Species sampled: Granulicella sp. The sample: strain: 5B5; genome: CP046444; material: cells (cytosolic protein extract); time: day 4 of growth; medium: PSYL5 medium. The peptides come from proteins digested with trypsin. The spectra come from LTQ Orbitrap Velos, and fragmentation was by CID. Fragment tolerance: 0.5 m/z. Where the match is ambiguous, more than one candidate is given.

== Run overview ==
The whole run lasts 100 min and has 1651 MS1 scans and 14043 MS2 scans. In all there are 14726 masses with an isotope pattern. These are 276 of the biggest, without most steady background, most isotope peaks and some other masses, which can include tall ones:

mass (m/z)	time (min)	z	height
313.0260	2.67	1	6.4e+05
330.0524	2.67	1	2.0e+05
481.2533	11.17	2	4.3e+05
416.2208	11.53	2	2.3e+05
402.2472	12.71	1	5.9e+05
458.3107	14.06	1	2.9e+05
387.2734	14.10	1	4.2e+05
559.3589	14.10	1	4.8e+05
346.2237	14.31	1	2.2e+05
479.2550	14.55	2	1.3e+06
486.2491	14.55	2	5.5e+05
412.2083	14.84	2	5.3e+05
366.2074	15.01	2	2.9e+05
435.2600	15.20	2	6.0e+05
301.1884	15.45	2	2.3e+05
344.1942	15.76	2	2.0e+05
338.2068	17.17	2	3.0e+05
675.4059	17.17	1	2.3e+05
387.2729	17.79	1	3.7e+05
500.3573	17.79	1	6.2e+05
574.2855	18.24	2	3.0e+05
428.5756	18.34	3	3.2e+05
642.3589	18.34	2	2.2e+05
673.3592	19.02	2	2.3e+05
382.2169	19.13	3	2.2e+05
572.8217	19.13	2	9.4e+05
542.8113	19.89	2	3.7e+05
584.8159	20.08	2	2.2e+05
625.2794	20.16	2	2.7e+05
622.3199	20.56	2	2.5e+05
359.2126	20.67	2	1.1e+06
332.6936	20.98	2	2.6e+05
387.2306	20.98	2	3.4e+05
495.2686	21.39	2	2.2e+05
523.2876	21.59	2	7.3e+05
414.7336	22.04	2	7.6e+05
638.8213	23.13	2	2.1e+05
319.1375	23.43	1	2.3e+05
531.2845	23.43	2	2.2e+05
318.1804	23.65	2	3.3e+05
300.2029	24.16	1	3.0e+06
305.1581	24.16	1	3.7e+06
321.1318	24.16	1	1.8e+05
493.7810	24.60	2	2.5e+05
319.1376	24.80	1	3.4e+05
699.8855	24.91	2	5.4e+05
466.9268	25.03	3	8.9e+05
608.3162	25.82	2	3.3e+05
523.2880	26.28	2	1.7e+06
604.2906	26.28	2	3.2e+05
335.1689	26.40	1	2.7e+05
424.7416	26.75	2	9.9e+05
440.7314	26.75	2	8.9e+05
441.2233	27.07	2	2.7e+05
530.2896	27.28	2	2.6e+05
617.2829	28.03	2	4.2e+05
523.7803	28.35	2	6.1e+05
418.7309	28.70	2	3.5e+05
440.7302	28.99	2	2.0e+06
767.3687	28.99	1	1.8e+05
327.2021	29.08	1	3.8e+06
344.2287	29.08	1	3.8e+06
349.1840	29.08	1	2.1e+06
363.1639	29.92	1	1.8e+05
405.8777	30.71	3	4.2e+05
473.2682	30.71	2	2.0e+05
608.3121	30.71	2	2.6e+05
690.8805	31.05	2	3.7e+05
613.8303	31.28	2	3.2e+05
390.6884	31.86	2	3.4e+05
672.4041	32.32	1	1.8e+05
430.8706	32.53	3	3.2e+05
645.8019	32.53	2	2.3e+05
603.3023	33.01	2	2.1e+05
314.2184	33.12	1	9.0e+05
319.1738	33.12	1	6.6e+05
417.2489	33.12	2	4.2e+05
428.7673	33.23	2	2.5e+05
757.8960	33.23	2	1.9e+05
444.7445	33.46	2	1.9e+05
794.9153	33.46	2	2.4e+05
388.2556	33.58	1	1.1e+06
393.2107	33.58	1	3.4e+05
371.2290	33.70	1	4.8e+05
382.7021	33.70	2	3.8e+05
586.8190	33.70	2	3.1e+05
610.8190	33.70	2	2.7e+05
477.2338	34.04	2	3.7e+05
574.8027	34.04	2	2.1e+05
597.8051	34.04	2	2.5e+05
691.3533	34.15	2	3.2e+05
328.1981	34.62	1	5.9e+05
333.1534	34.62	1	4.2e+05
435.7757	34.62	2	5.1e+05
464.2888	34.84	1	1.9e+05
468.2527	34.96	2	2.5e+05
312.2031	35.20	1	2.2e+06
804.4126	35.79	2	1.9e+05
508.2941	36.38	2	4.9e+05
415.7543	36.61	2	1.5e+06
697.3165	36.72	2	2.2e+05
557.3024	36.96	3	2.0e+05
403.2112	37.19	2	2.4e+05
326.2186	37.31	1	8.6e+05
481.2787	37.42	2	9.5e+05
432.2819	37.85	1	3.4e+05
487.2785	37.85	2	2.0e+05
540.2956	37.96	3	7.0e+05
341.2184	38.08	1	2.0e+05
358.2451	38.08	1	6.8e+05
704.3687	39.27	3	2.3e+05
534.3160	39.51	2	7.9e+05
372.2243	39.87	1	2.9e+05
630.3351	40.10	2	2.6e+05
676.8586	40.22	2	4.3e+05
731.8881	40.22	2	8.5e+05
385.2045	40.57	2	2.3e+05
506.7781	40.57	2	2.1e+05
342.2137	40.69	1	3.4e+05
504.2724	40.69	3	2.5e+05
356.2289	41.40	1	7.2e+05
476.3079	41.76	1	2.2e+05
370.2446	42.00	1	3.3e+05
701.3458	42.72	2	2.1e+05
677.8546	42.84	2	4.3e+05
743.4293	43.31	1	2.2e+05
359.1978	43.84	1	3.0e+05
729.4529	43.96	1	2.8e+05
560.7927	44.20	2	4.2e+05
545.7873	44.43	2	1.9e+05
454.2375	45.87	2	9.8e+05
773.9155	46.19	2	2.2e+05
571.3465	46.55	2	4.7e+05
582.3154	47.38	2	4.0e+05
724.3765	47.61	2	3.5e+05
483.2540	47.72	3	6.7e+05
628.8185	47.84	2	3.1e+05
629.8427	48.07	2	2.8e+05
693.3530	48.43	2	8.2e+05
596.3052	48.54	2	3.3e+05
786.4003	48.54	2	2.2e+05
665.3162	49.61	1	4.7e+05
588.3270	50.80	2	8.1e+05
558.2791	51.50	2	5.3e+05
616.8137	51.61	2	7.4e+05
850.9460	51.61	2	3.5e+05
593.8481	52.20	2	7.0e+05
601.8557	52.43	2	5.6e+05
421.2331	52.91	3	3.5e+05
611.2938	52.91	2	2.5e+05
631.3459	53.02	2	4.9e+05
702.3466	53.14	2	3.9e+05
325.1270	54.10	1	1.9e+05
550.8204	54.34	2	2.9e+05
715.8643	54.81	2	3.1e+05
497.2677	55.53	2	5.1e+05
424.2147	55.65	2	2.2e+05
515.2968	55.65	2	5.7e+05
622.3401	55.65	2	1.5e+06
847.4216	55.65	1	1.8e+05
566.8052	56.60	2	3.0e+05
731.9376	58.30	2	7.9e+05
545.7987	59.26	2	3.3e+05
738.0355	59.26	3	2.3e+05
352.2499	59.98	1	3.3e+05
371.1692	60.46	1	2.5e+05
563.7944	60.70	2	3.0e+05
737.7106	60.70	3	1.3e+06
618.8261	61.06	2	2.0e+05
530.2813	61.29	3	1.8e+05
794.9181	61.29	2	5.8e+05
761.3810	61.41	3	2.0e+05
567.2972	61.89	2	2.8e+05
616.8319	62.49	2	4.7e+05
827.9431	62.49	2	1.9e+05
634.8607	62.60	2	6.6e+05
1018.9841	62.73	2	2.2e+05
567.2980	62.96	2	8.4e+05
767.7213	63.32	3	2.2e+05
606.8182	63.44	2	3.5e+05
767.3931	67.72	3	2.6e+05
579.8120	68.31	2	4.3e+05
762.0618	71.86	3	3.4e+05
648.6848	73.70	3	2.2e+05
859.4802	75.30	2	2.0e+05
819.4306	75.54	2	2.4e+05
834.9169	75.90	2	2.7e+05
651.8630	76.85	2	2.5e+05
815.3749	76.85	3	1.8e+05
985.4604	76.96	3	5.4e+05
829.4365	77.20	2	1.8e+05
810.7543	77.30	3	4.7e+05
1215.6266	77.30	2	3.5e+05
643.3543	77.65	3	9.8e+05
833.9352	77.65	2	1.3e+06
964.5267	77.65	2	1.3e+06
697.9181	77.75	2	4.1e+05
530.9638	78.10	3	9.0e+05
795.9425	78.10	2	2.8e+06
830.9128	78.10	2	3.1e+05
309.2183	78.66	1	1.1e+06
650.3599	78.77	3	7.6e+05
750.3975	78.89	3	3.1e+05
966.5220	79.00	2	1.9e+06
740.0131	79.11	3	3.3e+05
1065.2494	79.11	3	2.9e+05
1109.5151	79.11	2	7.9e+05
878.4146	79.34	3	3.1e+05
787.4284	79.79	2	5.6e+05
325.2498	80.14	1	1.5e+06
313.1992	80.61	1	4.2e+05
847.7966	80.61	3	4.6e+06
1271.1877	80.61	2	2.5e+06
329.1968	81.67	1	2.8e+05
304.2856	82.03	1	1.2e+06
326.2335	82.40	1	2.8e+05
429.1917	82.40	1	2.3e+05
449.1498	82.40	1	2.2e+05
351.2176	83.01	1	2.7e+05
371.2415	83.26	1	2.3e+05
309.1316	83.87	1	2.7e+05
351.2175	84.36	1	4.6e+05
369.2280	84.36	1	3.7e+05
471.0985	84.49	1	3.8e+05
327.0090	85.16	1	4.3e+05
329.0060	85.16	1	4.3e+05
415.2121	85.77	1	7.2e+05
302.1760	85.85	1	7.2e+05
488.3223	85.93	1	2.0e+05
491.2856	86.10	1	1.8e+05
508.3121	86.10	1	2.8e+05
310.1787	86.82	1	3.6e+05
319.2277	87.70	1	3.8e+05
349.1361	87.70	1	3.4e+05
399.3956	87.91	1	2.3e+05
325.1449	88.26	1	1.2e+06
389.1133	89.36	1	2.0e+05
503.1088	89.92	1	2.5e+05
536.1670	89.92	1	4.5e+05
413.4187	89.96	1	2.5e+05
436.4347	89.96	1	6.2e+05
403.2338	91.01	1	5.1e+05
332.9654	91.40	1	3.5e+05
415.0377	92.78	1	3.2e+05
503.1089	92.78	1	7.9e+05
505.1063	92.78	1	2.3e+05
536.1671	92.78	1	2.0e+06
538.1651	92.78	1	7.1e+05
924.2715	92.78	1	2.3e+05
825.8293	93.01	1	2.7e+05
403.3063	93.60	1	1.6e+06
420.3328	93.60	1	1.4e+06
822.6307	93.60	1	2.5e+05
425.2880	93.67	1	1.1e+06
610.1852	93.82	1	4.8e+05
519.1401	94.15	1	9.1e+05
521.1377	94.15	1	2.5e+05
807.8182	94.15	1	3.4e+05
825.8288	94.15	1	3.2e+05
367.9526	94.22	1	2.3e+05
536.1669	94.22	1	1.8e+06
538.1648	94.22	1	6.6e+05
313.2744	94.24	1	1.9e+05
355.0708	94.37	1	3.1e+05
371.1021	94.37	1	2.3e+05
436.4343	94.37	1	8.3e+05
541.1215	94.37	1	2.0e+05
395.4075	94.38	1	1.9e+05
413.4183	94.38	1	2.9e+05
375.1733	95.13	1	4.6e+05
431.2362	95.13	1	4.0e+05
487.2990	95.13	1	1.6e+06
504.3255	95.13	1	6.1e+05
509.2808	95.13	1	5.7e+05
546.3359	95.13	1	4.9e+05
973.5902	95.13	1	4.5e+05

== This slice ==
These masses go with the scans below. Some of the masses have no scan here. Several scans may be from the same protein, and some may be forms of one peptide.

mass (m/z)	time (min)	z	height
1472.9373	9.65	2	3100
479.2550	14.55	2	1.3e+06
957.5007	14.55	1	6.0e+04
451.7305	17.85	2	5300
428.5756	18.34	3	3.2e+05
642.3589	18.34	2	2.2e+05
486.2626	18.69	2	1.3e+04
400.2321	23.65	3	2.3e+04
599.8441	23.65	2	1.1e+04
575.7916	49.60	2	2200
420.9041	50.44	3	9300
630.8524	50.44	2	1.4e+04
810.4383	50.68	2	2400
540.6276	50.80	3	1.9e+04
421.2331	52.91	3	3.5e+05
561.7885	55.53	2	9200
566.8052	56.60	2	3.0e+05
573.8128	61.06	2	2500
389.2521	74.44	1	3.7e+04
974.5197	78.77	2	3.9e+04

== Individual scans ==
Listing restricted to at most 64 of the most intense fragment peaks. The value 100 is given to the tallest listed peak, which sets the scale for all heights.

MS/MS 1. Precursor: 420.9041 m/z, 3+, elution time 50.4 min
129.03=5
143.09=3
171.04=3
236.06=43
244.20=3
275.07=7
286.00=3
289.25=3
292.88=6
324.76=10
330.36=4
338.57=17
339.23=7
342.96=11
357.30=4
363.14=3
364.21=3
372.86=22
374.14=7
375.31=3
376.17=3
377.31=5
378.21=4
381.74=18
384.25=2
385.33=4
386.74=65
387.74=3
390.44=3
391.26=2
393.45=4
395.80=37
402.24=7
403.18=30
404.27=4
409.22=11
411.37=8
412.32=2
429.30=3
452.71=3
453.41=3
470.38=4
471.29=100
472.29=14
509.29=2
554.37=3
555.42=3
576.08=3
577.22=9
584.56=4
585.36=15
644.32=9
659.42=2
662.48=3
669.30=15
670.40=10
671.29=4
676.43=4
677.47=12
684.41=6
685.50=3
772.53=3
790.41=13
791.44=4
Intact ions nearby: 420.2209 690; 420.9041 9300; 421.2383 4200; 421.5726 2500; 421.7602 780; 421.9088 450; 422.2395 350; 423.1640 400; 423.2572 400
Best hit: KNGEFTIPGLGK (uncertain, 50%); KNGEFTIPGIGK (uncertain, 50%)
The sequence fits with Ile and with Leu.
Peak labels for the leading candidate: y5 = 471.29, b7-H2O 2+ = 386.74, y5 2+ = 236.06, b7 2+ = 395.80, y5 13C = 472.29, b7 = 790.41, b6 = 677.47, y7 2+ = 342.96, y4 = 374.14, y6 2+ = 292.88, b7 13C = 791.44, b4 = 429.30

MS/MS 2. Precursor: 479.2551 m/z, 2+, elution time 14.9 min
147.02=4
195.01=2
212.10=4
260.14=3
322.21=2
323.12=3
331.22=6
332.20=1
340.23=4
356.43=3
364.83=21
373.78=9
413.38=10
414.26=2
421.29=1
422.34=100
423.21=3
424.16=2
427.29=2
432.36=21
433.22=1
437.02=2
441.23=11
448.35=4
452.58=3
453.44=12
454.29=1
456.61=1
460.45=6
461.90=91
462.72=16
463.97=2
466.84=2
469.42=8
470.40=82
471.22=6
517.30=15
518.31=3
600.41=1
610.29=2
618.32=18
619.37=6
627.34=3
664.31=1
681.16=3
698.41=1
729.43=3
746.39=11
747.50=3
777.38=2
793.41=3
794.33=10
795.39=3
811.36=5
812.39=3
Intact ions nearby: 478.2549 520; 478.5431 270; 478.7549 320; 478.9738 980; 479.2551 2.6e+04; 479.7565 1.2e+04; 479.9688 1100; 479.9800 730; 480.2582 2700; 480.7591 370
Best hit: NPQTGEAIK (secure, 99%)
Peak labels: y8 2+ = 422.34, prec-H2O 2+ = 470.40, y7-H2O 2+ = 364.83, y6 = 618.32, y5 = 517.30, y7 = 746.39, b4 = 441.23, y8-H2O 2+ = 413.38, b8-NH3 = 794.33, y7 2+ = 373.78, y6 13C = 619.37, y3 = 331.22, b8 = 811.36, b3 = 340.23, y1 = 147.02, b2 = 212.10, b3-NH3 = 323.12, y7-NH3 = 729.43, y7 13C = 747.50, y5 13C = 518.31, b8-NH3 13C = 795.39, y2 = 260.14, b6 = 627.34, b8-H2O = 793.41, b8 13C = 812.39, b2-NH3 = 195.01, b3-H2O = 322.21

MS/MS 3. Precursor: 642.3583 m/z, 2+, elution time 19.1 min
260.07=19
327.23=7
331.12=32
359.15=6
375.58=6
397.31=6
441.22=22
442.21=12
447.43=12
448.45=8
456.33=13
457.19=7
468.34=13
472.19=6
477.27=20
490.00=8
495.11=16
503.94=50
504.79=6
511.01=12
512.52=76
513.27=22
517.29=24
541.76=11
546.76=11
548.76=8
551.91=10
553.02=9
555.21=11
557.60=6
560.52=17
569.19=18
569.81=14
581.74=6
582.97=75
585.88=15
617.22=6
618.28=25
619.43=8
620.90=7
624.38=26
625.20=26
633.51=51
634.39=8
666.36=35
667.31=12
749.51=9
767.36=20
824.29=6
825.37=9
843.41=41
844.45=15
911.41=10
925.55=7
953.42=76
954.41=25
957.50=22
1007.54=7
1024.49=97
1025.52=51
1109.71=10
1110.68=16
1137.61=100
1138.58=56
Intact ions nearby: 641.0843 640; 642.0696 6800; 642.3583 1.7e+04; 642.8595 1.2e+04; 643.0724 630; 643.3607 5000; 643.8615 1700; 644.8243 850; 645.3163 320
Against scan 2, the neutral mass is about 326.21 Da heavier. Shared peaks include that scan's y2, y3, y5 and y6. Shifted by that mass, divided by the ion's charge: that scan's b3 to 666.36 (b6 here), b4 to 767.36 (b7 here), b6 to 953.42 (b9 here), b8 to 1137.61 (b11 here), y8 2+ to 585.88 (y11 2+ here).
Best hit: IGRNPQTGEAIK (secure, 99%)
Peak labels: b11 = 1137.61, b10 = 1024.49, b9 = 953.42, b11 13C = 1138.58, b10 13C = 1025.52, prec-H2O 2+ = 633.51, y8 = 843.41, b6 = 666.36, y3 = 331.12, y6 = 618.28, b9 13C = 954.41, y5 = 517.29, b4 = 441.22, y9 = 957.50, b9 2+ = 477.27, b7 = 767.36, y2 = 260.07, y11 2+ = 585.88, y8 13C = 844.45, b6 13C = 667.31, y8-H2O = 825.37, y6 13C = 619.43, b10-NH3 = 1007.54, b3 = 327.23, b8 = 824.29

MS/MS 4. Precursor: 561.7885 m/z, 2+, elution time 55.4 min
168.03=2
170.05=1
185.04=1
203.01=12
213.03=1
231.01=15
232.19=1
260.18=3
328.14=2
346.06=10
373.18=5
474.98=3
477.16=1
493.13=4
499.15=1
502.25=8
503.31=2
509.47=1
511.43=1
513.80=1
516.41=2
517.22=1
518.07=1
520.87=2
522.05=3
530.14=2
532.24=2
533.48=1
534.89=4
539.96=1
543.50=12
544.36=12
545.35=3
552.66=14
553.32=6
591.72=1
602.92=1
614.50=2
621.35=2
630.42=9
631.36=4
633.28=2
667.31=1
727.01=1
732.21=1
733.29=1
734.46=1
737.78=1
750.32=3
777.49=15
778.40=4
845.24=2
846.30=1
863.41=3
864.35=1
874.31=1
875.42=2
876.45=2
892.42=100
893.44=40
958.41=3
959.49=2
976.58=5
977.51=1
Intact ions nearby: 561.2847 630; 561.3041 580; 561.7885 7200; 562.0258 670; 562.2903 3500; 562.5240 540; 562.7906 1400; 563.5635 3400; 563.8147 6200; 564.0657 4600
Best hit: no confident match

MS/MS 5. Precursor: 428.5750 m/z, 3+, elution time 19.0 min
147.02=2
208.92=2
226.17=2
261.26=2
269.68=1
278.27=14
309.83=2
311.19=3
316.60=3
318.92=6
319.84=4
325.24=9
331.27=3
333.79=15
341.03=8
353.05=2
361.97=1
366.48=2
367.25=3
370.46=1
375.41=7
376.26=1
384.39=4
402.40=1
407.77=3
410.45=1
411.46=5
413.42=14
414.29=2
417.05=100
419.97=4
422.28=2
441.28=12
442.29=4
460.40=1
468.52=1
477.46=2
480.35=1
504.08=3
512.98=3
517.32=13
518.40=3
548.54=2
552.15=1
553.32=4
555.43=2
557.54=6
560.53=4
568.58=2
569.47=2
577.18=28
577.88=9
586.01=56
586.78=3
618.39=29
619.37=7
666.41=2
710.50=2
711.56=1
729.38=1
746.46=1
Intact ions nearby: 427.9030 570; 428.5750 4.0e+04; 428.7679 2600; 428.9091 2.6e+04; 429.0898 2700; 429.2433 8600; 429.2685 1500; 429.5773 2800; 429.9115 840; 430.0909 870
Same neutral mass as scan 3, at another charge and at about the same time. The peaks in common include that scan's b4, y3, y5, y6 and y11 2+.
Best hit: IGRNPQTGEAIK (secure, 99%)
Peak labels: y11 2+ = 586.01, y6 = 618.39, y11-H2O 2+ or y11-NH3 2+ = 577.18, b6 2+ = 333.79, y5 = 517.32, b4 = 441.28, y6 13C = 619.37, y10 2+ = 557.54, b7 2+ = 384.39, b10 2+ = 512.98, y3 = 331.27, y5 13C = 518.40, b11 2+ = 569.47, y8 2+ = 422.28

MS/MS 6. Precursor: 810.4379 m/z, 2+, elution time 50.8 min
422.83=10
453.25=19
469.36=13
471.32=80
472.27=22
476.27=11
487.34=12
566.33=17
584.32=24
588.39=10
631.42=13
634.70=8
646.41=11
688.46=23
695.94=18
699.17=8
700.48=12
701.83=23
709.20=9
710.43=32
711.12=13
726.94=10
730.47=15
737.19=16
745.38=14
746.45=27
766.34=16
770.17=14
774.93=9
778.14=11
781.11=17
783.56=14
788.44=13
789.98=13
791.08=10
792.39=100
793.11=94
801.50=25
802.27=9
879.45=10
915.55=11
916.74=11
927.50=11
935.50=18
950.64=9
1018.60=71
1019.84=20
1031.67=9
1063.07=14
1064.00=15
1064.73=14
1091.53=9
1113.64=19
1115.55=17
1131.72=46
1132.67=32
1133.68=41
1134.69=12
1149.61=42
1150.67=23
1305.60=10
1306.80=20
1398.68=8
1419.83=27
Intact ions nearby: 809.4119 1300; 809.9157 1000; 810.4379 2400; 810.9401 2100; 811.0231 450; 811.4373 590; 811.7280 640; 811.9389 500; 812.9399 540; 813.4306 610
Best hit: ETKKN[Deamidated]GEFTIPGIGK (favoured, 65%); ETKKN[Deamidated]GEFTIPGLGK (outside chance, 30%)
The sequence fits with Ile and with Leu.
Peak labels for the leading candidate: y5 = 471.32, y10 = 1018.60, b10 = 1149.61, y11 = 1133.68, prec-H2O 2+ = 801.50, b5-H2O or y6 = 584.32, b10 13C = 1150.67, y5 13C = 472.27, y5-H2O = 453.25, b8 = 935.50, b4-H2O = 469.36, b7 = 788.44, a6 or y12 2+ = 631.42, y11 13C = 1134.69, b4 = 487.34, b13-H2O = 1398.68

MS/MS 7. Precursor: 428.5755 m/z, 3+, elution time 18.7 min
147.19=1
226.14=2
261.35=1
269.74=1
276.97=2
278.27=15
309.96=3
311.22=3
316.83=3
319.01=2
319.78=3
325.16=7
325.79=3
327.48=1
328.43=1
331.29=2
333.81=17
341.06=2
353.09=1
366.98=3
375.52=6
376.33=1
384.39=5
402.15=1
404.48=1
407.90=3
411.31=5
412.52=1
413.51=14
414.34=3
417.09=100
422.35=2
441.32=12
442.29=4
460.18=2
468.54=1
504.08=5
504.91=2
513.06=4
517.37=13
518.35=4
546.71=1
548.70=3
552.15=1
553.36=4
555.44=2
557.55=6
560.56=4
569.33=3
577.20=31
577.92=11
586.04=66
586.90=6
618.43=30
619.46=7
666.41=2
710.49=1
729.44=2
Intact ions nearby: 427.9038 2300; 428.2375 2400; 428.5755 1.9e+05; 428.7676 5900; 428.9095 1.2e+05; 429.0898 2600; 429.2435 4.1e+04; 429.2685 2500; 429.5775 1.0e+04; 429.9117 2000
The same precursor as scan 5 and at about the same time. Recurring here: scan 5's b7 2+, b10 2+, b11 2+, y5, y6, y8 2+, y10 2+ and y11 2+.
Best hit: IGRNPQTGEAIK (secure, 99%)
Peak labels: y11 2+ = 586.04, y6 = 618.43, b6 2+ = 333.81, y5 = 517.37, b4 = 441.32, y6 13C = 619.46, y10 2+ = 557.55, b7 2+ = 384.39, b10 2+ = 513.06, y5 13C = 518.35, b11 2+ = 569.33, y6 2+ = 309.96, y8 2+ = 422.35

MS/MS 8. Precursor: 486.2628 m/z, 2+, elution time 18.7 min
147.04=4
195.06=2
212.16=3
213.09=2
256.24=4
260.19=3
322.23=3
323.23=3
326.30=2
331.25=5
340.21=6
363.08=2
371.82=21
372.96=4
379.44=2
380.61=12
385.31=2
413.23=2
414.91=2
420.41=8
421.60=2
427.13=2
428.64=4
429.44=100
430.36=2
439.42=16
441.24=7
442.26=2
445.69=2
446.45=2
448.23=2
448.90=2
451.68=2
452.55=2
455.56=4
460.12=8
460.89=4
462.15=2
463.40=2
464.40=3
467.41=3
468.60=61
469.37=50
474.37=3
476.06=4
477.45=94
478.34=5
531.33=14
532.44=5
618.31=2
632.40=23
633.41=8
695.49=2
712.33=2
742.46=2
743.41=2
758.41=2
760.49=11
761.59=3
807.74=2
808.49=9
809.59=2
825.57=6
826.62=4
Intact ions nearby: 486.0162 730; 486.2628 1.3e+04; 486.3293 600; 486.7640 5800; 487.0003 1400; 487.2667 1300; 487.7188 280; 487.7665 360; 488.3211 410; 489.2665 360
Compared with scan 2, this peptide measures about 14.02 Da heavier. Recurring here: scan 2's b2, b3, b4, y1, y2 and y3. Shifted by that mass, divided by the ion's charge: that scan's b8 to 825.57, y5 to 531.33, y6 to 632.40, y7 to 760.49, y7 2+ to 380.61.
Best hit: NPQTGE[Methyl]AIK (probable, 85%)
Peak labels: y8 2+ = 429.44, prec-H2O 2+ = 477.45, y6 = 632.40, y7-H2O 2+ = 371.82, y5 = 531.33, y7 2+ = 380.61, y7 = 760.49, b8-NH3 = 808.49, y6 13C = 633.41, b4 = 441.24, b8 = 825.57, b3 = 340.21, y3 = 331.25, y5 13C = 532.44, y1 = 147.04, b8 13C = 826.62, y4 = 474.37, y2 = 260.19, b3-NH3 = 323.23, b3-H2O = 322.23, b2 = 212.16, y7 13C = 761.59, b4 13C = 442.26, b7 = 712.33, b8-NH3 13C = 809.59

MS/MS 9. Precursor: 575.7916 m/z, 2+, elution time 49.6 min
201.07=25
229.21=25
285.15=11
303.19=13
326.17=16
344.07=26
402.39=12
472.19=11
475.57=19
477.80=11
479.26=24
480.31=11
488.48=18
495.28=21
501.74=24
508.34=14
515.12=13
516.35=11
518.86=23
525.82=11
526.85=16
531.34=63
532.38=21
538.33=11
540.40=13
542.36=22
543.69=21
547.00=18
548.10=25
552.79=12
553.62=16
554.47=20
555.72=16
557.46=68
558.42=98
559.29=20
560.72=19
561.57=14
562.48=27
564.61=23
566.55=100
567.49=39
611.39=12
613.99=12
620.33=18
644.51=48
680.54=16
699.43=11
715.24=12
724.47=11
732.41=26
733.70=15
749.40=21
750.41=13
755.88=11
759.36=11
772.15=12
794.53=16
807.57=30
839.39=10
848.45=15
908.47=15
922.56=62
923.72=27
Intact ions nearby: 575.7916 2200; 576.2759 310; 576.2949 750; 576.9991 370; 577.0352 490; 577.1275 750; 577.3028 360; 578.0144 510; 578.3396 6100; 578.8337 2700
Best hit: DIDYIEVQR (secure, 99%)
Peak labels: prec-H2O 2+ = 566.55, y4 = 531.34, y7 = 922.56, y5 = 644.51, y6 = 807.57, y7 13C = 923.72, b2 = 229.21, y4 13C = 532.38, b6 = 749.40, b5 = 620.33, b3-H2O = 326.17, b7 = 848.45, y2 = 303.19, b6 13C = 750.41, y3 = 402.39

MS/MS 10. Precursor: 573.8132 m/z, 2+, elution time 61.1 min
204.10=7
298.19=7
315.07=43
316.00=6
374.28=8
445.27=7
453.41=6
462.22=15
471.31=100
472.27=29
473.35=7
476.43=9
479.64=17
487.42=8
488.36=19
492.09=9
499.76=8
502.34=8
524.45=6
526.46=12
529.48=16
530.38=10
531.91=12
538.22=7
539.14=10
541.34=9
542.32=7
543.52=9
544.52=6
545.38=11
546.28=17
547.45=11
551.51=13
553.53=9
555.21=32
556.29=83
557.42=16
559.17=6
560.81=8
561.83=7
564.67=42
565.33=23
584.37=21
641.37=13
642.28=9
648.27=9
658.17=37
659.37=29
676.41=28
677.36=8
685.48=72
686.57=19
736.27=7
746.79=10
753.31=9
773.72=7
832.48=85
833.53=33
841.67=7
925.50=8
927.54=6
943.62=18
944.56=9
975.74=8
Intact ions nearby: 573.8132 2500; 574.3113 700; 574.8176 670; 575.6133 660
Best hit: NGE[Methyl]FTIPGIGK (uncertain, 60%); NGE[Methyl]FTIPGLGK (outside chance, 30%)
The sequence fits with Ile and with Leu.
Peak labels for the leading candidate: y5 = 471.31, y8 = 832.48, y7 = 685.48, b3 = 315.07, prec-H2O 2+ = 564.67, y8 13C = 833.53, y5 13C = 472.27, b6 = 676.41, y6 = 584.37, y9 2+ = 488.36, y7 13C = 686.57, b9 = 943.62, b5-NH3 = 546.28, b4 = 462.22, b9 13C = 944.56, y4 = 374.28, b9-H2O = 925.50, b6 13C = 677.36, b3-NH3 = 298.19, y2 = 204.10, b4-NH3 = 445.27

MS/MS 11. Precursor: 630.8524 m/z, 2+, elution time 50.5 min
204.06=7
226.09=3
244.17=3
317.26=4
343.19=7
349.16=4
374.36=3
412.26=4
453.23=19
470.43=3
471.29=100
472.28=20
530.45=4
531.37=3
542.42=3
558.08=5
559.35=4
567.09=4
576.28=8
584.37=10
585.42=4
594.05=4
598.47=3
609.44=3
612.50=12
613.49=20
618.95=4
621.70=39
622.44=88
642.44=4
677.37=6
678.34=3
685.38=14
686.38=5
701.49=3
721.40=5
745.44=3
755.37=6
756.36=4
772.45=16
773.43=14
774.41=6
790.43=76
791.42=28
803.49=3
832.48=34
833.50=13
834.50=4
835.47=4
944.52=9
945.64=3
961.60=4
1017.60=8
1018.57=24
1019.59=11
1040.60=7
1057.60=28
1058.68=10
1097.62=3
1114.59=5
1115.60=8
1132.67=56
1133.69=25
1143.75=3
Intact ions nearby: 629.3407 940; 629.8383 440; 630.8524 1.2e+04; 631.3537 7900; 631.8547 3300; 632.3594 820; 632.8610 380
Best hit: KNGEFTIPGLGK (uncertain, 50%); KNGEFTIPGIGK (uncertain, 50%)
The sequence fits with Ile and with Leu.
Peak labels for the leading candidate: y5 = 471.29, b7 = 790.43, y11 = 1132.67, prec-H2O 2+ = 621.70, y8 = 832.48, b10 = 1057.60, b7 13C = 791.42, y11 13C = 1133.69, y10 = 1018.57, y5 13C = 472.28, y5-H2O = 453.23, b7-H2O = 772.45, y7 = 685.38, y8 13C = 833.50, y10 13C = 1019.59, y6 = 584.37, b10 13C = 1058.68, b9 = 944.52, y11-NH3 = 1115.60, b5 = 576.28, y2 = 204.06, b10-NH3 = 1040.60, y7 2+ = 343.19, b6 = 677.37, y7 13C = 686.38, y9 = 961.60, y6 13C = 585.42, b5-NH3 = 559.35, b4-NH3 = 412.26, y3 = 317.26, b2-NH3 = 226.09, y4 = 374.36, b9 13C = 945.64, b6 13C = 678.34, b11-NH3 = 1097.62

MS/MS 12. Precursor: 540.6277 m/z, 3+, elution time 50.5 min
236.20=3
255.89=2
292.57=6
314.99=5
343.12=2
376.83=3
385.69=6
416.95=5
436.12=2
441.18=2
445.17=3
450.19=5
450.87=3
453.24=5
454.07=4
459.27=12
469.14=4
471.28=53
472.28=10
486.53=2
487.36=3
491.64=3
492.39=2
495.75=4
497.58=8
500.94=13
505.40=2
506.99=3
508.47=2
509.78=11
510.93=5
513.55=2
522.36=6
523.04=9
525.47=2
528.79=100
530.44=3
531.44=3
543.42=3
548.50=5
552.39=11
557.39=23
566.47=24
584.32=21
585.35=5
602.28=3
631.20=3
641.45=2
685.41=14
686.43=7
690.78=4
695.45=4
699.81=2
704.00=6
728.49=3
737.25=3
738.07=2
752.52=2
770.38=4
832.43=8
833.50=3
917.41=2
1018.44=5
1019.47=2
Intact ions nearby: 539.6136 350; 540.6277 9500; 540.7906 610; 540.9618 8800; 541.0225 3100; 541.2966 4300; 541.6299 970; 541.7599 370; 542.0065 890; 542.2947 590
Best hit: ETKKN[Deamidated]GEFTIPGIGK (favoured, 65%); ETKKN[Deamidated]GEFTIPGLGK (outside chance, 30%)
The sequence fits with Ile and with Leu.
Peak labels for the leading candidate: y5 = 471.28, b10-H2O 2+ or y6-H2O = 566.47, y6 = 584.32, y7 = 685.41, y10-H2O 2+ = 500.94, b8-H2O 2+ or a4 = 459.27, y10 2+ or b9-H2O 2+ = 509.78, y5 13C = 472.28, y14 3+ = 497.58, y8 = 832.43, y7 13C = 686.43, y13 2+ = 695.45, b5 = 602.28, b4 = 487.36, y8 13C = 833.50

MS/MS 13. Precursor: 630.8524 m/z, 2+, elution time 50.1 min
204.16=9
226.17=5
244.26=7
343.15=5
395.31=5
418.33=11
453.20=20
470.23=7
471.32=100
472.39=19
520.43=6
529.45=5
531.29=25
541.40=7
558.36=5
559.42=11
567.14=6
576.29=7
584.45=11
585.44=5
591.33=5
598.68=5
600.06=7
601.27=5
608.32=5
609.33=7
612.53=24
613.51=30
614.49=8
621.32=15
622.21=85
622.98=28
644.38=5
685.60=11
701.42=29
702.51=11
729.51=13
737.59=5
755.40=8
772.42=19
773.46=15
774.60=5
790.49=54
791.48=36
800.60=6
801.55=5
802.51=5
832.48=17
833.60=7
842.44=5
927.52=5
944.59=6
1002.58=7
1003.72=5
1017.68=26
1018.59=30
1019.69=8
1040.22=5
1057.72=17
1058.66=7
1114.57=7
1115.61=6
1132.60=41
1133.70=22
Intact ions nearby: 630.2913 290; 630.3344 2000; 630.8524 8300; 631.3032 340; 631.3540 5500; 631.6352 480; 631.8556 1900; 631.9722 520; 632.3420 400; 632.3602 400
Best hit: KNGEFTIPGLGK (uncertain, 50%); KNGEFTIPGIGK (uncertain, 50%)
The sequence fits with Ile and with Leu.
Peak labels for the leading candidate: y5 = 471.32, prec-H2O 2+ = 622.21, b7 = 790.49, y11 = 1132.60, y10 = 1018.59, y11 13C = 1133.70, b7-H2O = 772.42, y5 13C = 472.39, y8 = 832.48, b10 = 1057.72, b5-NH3 = 559.42, y7 = 685.60, y6 = 584.45, y2 = 204.16, y10 13C = 1019.69, b5 = 576.29, y8 13C = 833.60, b10 13C = 1058.66, y6 13C = 585.44, b2-NH3 = 226.17, b9-NH3 = 927.52

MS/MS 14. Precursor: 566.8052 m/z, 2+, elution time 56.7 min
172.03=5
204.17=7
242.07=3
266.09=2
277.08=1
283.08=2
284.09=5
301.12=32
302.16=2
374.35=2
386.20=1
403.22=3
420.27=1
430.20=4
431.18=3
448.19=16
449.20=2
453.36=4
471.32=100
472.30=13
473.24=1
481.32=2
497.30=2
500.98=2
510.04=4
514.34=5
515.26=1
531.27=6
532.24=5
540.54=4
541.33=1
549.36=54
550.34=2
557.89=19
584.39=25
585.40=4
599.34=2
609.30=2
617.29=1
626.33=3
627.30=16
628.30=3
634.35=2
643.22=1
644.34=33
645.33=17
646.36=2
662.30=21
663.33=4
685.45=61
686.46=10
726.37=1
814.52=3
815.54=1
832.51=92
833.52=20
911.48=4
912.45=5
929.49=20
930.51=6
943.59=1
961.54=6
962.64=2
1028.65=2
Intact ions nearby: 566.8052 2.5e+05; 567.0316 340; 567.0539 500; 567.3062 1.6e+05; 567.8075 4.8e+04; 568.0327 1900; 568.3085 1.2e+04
Best hit: NGEFTIPGLGK (uncertain, 50%); NGEFTIPGIGK (uncertain, 50%)
The sequence fits with Ile and with Leu.
Peak labels for the leading candidate: y5 = 471.32, y8 = 832.51, y7 = 685.45, b5 = 549.36, b6-H2O = 644.34, b3 = 301.12, y6 = 584.39, b6 = 662.30, y8 13C = 833.52, b9 = 929.49, prec-H2O 2+ = 557.89, b4 = 448.19, y5 13C = 472.30, y7 13C = 686.46, y2 = 204.17, y9 = 961.54, b5-H2O = 531.27, b9 13C = 930.51, b2 = 172.03, b3-NH3 = 284.09, b9-NH3 = 912.45, b9-H2O = 911.48, y5-H2O = 453.36, b4-H2O = 430.20, b6 13C = 663.33, y6 13C = 585.40, y8-H2O = 814.52, a6 = 634.35, b3-H2O = 283.08, b5 13C = 550.34, b4 13C = 449.20, y9 13C = 962.64

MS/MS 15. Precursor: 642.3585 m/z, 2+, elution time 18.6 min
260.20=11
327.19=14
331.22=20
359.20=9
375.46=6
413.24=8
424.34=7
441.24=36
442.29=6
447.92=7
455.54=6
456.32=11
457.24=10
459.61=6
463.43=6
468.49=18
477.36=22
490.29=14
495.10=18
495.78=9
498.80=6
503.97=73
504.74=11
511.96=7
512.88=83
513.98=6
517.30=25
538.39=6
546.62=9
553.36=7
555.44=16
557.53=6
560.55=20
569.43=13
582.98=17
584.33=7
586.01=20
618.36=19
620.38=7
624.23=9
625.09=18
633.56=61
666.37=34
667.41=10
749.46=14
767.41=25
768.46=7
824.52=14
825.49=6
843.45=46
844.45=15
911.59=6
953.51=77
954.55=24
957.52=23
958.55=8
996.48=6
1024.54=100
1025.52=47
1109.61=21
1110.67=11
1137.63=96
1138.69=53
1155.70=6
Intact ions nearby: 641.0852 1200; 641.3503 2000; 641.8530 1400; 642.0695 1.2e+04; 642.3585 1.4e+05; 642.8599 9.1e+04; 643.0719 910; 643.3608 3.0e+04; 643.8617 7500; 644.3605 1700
Same precursor as scan 3 and at about the same time. Recurring here: that scan's b11, y2, y3, y5, y6, y8, y9 and y11 2+.
Best hit: IGRNPQTGEAIK (secure, 99%)
Peak labels: b10 = 1024.54, b11 = 1137.63, b10 2+ = 512.88, b9 = 953.51, prec-H2O 2+ = 633.56, b11 13C = 1138.69, b10 13C = 1025.52, y8 = 843.45, b4 = 441.24, b6 = 666.37, b7 = 767.41, y5 = 517.30, b9 13C = 954.55, y9 = 957.52, b9 2+ = 477.36, a11 = 1109.61, y3 = 331.22, y11 2+ = 586.01, y6 = 618.36, y8 13C = 844.45, b8 = 824.52, b7-H2O = 749.46, b3 = 327.19, b11 2+ = 569.43, y2 = 260.20, b6 13C = 667.41, a4 = 413.24, y9 13C = 958.55, b7 13C = 768.46, b4-NH3 = 424.34, a10 = 996.48, b5 = 538.39, y10 2+ = 557.53

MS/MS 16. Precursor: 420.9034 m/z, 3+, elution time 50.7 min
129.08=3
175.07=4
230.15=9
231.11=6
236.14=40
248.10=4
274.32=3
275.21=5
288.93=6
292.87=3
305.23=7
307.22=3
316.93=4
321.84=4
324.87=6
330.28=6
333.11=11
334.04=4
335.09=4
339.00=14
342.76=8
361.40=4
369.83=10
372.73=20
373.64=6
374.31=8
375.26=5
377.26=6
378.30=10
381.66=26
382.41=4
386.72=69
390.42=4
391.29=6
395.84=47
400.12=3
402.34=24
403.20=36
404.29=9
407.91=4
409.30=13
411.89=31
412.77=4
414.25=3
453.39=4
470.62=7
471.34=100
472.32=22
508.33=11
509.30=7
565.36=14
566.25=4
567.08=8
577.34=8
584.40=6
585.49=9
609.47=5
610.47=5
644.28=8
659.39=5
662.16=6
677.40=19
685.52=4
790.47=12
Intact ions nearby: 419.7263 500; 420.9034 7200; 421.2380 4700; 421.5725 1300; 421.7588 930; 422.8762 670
Best hit: KNGEFTIPGLGK (uncertain, 50%); KNGEFTIPGIGK (uncertain, 50%)
The sequence fits with Ile and with Leu.
Peak labels for the leading candidate: y5 = 471.34, b7-H2O 2+ = 386.72, b7 2+ = 395.84, y5 2+ = 236.14, y5 13C = 472.32, b6 = 677.40, b7 = 790.47, y11 2+ = 567.08, y4 = 374.31, y6 = 584.40, y7 = 685.52, y6 2+ = 292.87

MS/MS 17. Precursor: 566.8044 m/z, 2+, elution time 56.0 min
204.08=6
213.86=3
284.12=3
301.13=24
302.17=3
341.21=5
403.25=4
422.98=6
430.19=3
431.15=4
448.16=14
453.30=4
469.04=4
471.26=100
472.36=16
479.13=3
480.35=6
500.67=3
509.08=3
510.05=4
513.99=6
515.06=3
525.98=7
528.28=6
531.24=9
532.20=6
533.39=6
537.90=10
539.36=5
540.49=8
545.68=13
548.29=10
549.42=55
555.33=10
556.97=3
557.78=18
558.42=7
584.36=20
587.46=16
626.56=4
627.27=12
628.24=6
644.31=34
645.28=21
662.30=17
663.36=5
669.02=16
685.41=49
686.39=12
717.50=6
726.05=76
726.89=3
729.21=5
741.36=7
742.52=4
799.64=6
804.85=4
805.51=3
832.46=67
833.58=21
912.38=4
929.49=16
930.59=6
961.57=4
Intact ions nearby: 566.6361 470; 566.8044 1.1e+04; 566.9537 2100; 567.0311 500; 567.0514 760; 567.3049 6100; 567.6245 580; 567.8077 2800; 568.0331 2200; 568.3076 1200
Best hit: NGEFTIPGLGK (uncertain, 50%); NGEFTIPGIGK (uncertain, 50%)
The sequence fits with Ile and with Leu.
Peak labels for the leading candidate: y5 = 471.26, y8 = 832.46, y7 = 685.41, b6-H2O = 644.31, b3 = 301.13, y8 13C = 833.58, y6 = 584.36, prec-H2O 2+ = 557.78, b6 = 662.30, y5 13C = 472.36, b9 = 929.49, b4 = 448.16, y7 13C = 686.39, b5-H2O = 531.24, b7-H2O = 741.36, y2 = 204.08, b9 13C = 930.59, b6 13C = 663.36, y9 = 961.57, b9-NH3 = 912.38, b7-H2O 13C = 742.52, y5-H2O = 453.30, b4-NH3 = 431.15, b3-NH3 = 284.12, b4-H2O = 430.19

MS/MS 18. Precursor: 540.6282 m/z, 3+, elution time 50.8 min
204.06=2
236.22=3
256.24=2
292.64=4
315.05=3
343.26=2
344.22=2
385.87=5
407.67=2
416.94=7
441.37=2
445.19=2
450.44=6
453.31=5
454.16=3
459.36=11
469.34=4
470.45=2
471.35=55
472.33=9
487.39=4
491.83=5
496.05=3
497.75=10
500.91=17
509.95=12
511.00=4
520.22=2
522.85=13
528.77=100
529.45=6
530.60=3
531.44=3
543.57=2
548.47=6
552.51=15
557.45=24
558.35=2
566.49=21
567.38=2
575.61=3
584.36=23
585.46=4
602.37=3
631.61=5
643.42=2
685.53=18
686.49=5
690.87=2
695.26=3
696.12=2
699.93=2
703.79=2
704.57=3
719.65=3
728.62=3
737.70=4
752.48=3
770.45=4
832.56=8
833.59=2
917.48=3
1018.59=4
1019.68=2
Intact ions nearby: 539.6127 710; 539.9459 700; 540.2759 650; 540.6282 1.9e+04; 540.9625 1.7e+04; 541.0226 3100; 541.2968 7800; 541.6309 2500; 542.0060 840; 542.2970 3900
Best hit: ETKKN[Deamidated]GEFTIPGIGK (favoured, 65%); ETKKN[Deamidated]GEFTIPGLGK (outside chance, 30%)
The sequence fits with Ile and with Leu.
Peak labels for the leading candidate: y5 = 471.35, y6 or b5-H2O = 584.36, b10-H2O 2+ or y6-H2O = 566.49, y7 = 685.53, y10-H2O 2+ = 500.91, y10 2+ or b9-H2O 2+ = 509.95, a4 or b8-H2O 2+ = 459.36, y14 3+ = 497.75, y5 13C = 472.33, y8 = 832.56, y8 2+ = 416.94, y5-H2O = 453.31, y12 2+ = 631.61, y10 = 1018.59, b4-H2O = 469.34, b7-H2O = 770.45, b4 = 487.39, y5 2+ = 236.22, b8-H2O = 917.48, b5 = 602.37, y8 13C = 833.59, b4-H2O 13C = 470.45, y10 13C = 1019.68

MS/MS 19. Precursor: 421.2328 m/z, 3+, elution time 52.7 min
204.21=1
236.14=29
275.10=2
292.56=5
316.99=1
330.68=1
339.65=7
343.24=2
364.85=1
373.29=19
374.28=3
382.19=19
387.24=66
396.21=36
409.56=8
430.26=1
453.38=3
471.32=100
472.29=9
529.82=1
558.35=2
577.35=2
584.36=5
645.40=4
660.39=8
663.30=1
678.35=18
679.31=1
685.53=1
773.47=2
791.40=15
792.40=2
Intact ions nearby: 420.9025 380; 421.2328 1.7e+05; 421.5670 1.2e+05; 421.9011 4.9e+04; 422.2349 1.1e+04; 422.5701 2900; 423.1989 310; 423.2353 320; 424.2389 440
Best hit: KN[Deamidated]GEFTIPGIGK (favoured, 65%); KN[Deamidated]GEFTIPGLGK (outside chance, 30%)
The sequence fits with Ile and with Leu.
Peak labels for the leading candidate: y5 = 471.32, b7-H2O 2+ = 387.24, b7 2+ = 396.21, y5 2+ = 236.14, b6 = 678.35, b7 = 791.40, y5 13C = 472.29, b6-H2O = 660.39, b6 2+ = 339.65, y6 = 584.36, y5-H2O = 453.38, b5 = 577.35, y7 2+ = 343.24, b7-H2O = 773.47, b7 13C = 792.40, b6 13C = 679.31, b4 = 430.26, y2 = 204.21

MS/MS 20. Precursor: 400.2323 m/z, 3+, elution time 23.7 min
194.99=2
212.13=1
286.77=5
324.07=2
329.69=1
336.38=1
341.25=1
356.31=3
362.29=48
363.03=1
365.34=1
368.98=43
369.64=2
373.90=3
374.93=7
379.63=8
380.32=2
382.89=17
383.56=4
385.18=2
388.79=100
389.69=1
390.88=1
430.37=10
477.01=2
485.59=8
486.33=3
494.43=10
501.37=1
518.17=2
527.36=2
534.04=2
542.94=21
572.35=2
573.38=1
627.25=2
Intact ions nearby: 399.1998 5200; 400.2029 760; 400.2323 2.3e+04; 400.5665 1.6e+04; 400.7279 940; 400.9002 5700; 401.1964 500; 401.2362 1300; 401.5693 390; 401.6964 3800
Against scan 2, the neutral mass is about 241.18 Da heavier. Moved by the same mass, divided by the ion's charge: that scan's y3 to 572.35 (y5 here), y7 2+ to 494.43 (y9 2+ here), y8 2+ to 542.94 (y10 2+ here).
Best hit: NPQTGEAIKIK (secure, 99%)
Peak labels: y10 3+ = 362.29, y10 2+ = 542.94, y9 2+ = 494.43, y8 2+ = 430.37, y9-H2O 2+ or y9-NH3 2+ = 485.59, y7 2+ = 379.63, y5 2+ = 286.77, y5 = 572.35

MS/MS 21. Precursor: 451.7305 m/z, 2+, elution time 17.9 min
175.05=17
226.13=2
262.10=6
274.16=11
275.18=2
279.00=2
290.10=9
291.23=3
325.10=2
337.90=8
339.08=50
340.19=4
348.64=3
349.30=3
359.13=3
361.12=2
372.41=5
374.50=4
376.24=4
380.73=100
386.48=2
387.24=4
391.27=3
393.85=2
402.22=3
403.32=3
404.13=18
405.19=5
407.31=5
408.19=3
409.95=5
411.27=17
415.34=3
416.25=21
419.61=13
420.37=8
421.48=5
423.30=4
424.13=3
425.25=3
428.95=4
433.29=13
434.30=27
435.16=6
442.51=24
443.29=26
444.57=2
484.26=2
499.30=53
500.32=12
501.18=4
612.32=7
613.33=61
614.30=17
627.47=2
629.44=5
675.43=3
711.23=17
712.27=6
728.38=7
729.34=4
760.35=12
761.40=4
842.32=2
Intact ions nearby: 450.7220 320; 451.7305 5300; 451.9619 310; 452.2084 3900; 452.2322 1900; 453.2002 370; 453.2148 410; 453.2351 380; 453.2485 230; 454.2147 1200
Best hit: unidentified

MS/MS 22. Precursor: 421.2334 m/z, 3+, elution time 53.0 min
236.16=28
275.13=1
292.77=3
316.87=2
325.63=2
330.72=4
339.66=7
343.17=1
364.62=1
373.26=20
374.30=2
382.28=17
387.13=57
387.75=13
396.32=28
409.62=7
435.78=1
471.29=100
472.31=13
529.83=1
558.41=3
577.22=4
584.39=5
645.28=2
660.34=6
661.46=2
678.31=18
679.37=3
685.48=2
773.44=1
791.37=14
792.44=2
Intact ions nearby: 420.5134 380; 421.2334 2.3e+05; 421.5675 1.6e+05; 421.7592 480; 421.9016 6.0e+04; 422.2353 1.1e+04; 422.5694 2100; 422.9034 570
Best hit: KN[Deamidated]GEFTIPGIGK (favoured, 65%); KN[Deamidated]GEFTIPGLGK (outside chance, 30%)
The sequence fits with Ile and with Leu.
Peak labels for the leading candidate: y5 = 471.29, b7-H2O 2+ = 387.13, b7 2+ = 396.32, y5 2+ = 236.16, b6 = 678.31, b7 = 791.37, y5 13C = 472.31, b6 2+ = 339.66, b6-H2O = 660.34, y6 = 584.39, b5 = 577.22, b6-H2O 2+ = 330.72, y6 2+ = 292.77, b6 13C = 679.37, b7 13C = 792.44, b6-H2O 13C = 661.46, y7 = 685.48

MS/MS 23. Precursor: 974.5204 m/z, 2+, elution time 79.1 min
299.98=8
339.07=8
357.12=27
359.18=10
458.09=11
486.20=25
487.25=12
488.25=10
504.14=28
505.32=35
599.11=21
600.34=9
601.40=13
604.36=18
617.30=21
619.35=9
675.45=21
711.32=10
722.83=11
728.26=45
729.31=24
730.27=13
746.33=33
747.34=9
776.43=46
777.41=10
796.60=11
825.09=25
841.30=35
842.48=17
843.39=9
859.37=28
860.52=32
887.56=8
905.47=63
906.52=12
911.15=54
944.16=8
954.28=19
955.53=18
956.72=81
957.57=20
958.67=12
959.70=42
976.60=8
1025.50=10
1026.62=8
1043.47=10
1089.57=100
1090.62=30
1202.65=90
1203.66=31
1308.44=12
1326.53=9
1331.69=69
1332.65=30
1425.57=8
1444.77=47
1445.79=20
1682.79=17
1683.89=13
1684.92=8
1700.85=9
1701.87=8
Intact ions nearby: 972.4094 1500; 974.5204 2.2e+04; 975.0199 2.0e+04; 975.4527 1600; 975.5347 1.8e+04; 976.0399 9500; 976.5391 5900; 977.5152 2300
Best hit: [Gln->pyro-Glu]-QTSGFLELLAETAVKETK (secure, 99%)
Peak labels: y10 = 1089.57, y11 = 1202.65, y12 = 1331.69, y8 = 905.47, y13 = 1444.77, y7 = 776.43, b7-H2O = 728.26, b8-H2O = 841.30, y4 = 505.32, b7 = 746.33, y11 13C = 1203.66, y12 13C = 1332.65, y10 13C = 1090.62, b8 = 859.37, b5 = 504.14, b4 = 357.12, b5-H2O = 486.20, y15 2+ = 825.09, b6-H2O = 599.11, b6 = 617.30, y6 = 675.45, y13 13C = 1445.79, y5 = 604.36, b9-NH3 = 955.53, b16-H2O = 1682.79, b8-H2O 13C = 842.48, b16-H2O 13C = 1683.89, y8 13C = 906.52, y14 2+ = 796.60, y13 2+ = 722.83, b10-H2O = 1025.50, y3-H2O = 359.18, y7 13C = 777.41, b10 = 1043.47, b16 = 1700.85, b13-H2O = 1326.53, b7 13C = 747.34, y9 = 976.60, b16 13C = 1701.87, b14-H2O = 1425.57, b4-H2O = 339.07, b3 = 299.98

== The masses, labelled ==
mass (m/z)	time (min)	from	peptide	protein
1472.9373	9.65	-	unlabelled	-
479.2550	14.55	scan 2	NPQTGEAIK	a variant or close relative of Viral histone-like protein (A0A4Q0T8T8)
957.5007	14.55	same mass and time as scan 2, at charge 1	NPQTGEAIK	a variant or close relative of Viral histone-like protein (A0A4Q0T8T8)
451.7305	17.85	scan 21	unlabelled	-
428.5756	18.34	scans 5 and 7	IGRNPQTGEAIK	a variant or close relative of Viral histone-like protein (A0A4Q0T8T8)
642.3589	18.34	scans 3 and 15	IGRNPQTGEAIK	a variant or close relative of Viral histone-like protein (A0A4Q0T8T8)
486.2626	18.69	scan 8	NPQTGE[Methyl]AIK	a variant or close relative of Viral histone-like protein (A0A4Q0T8T8)
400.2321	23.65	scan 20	NPQTGEAIKIK	a variant or close relative of Viral histone-like protein (A0A4Q0T8T8)
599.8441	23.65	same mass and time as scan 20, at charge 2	NPQTGEAIKIK	a variant or close relative of Viral histone-like protein (A0A4Q0T8T8)
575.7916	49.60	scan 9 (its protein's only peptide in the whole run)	DIDYIEVQR	TonB-dependent receptor plug domain-containing protein (A0A7W7ZC10) (rests on one peptide)
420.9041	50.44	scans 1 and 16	KNGEFTIPGLGK (I or L uncertain)	Viral histone-like protein (A0A4Q0T8T8)
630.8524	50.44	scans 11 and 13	KNGEFTIPGLGK (I or L uncertain)	Viral histone-like protein (A0A4Q0T8T8)
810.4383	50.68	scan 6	ETKKN[Deamidated]GEFTIPGIGK (I or L uncertain)	Viral histone-like protein (A0A4Q0T8T8)
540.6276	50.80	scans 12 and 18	ETKKN[Deamidated]GEFTIPGIGK (I or L uncertain)	Viral histone-like protein (A0A4Q0T8T8)
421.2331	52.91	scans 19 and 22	KN[Deamidated]GEFTIPGIGK (I or L uncertain)	Viral histone-like protein (A0A4Q0T8T8)
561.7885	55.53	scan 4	unlabelled	-
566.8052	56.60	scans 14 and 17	NGEFTIPGLGK (I or L uncertain)	Viral histone-like protein (A0A4Q0T8T8)
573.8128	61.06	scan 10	NGE[Methyl]FTIPGIGK (I or L uncertain)	Viral histone-like protein (A0A4Q0T8T8)
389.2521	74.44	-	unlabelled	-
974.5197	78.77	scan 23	[Gln->pyro-Glu]-QTSGFLELLAETAVKETK	Viral histone-like protein (A0A4Q0T8T8)

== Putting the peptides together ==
- Scans 1, 2, 3, 5, 6, 7, 8, 10, 11, 12, 13, 14, 15, 16, 17, 18, 19, 20, 22 and 23: 9 peptides of Viral histone-like protein (GRAN_1759, A0A4Q0T8T8, Granulicella sibirica) or of its close relatives.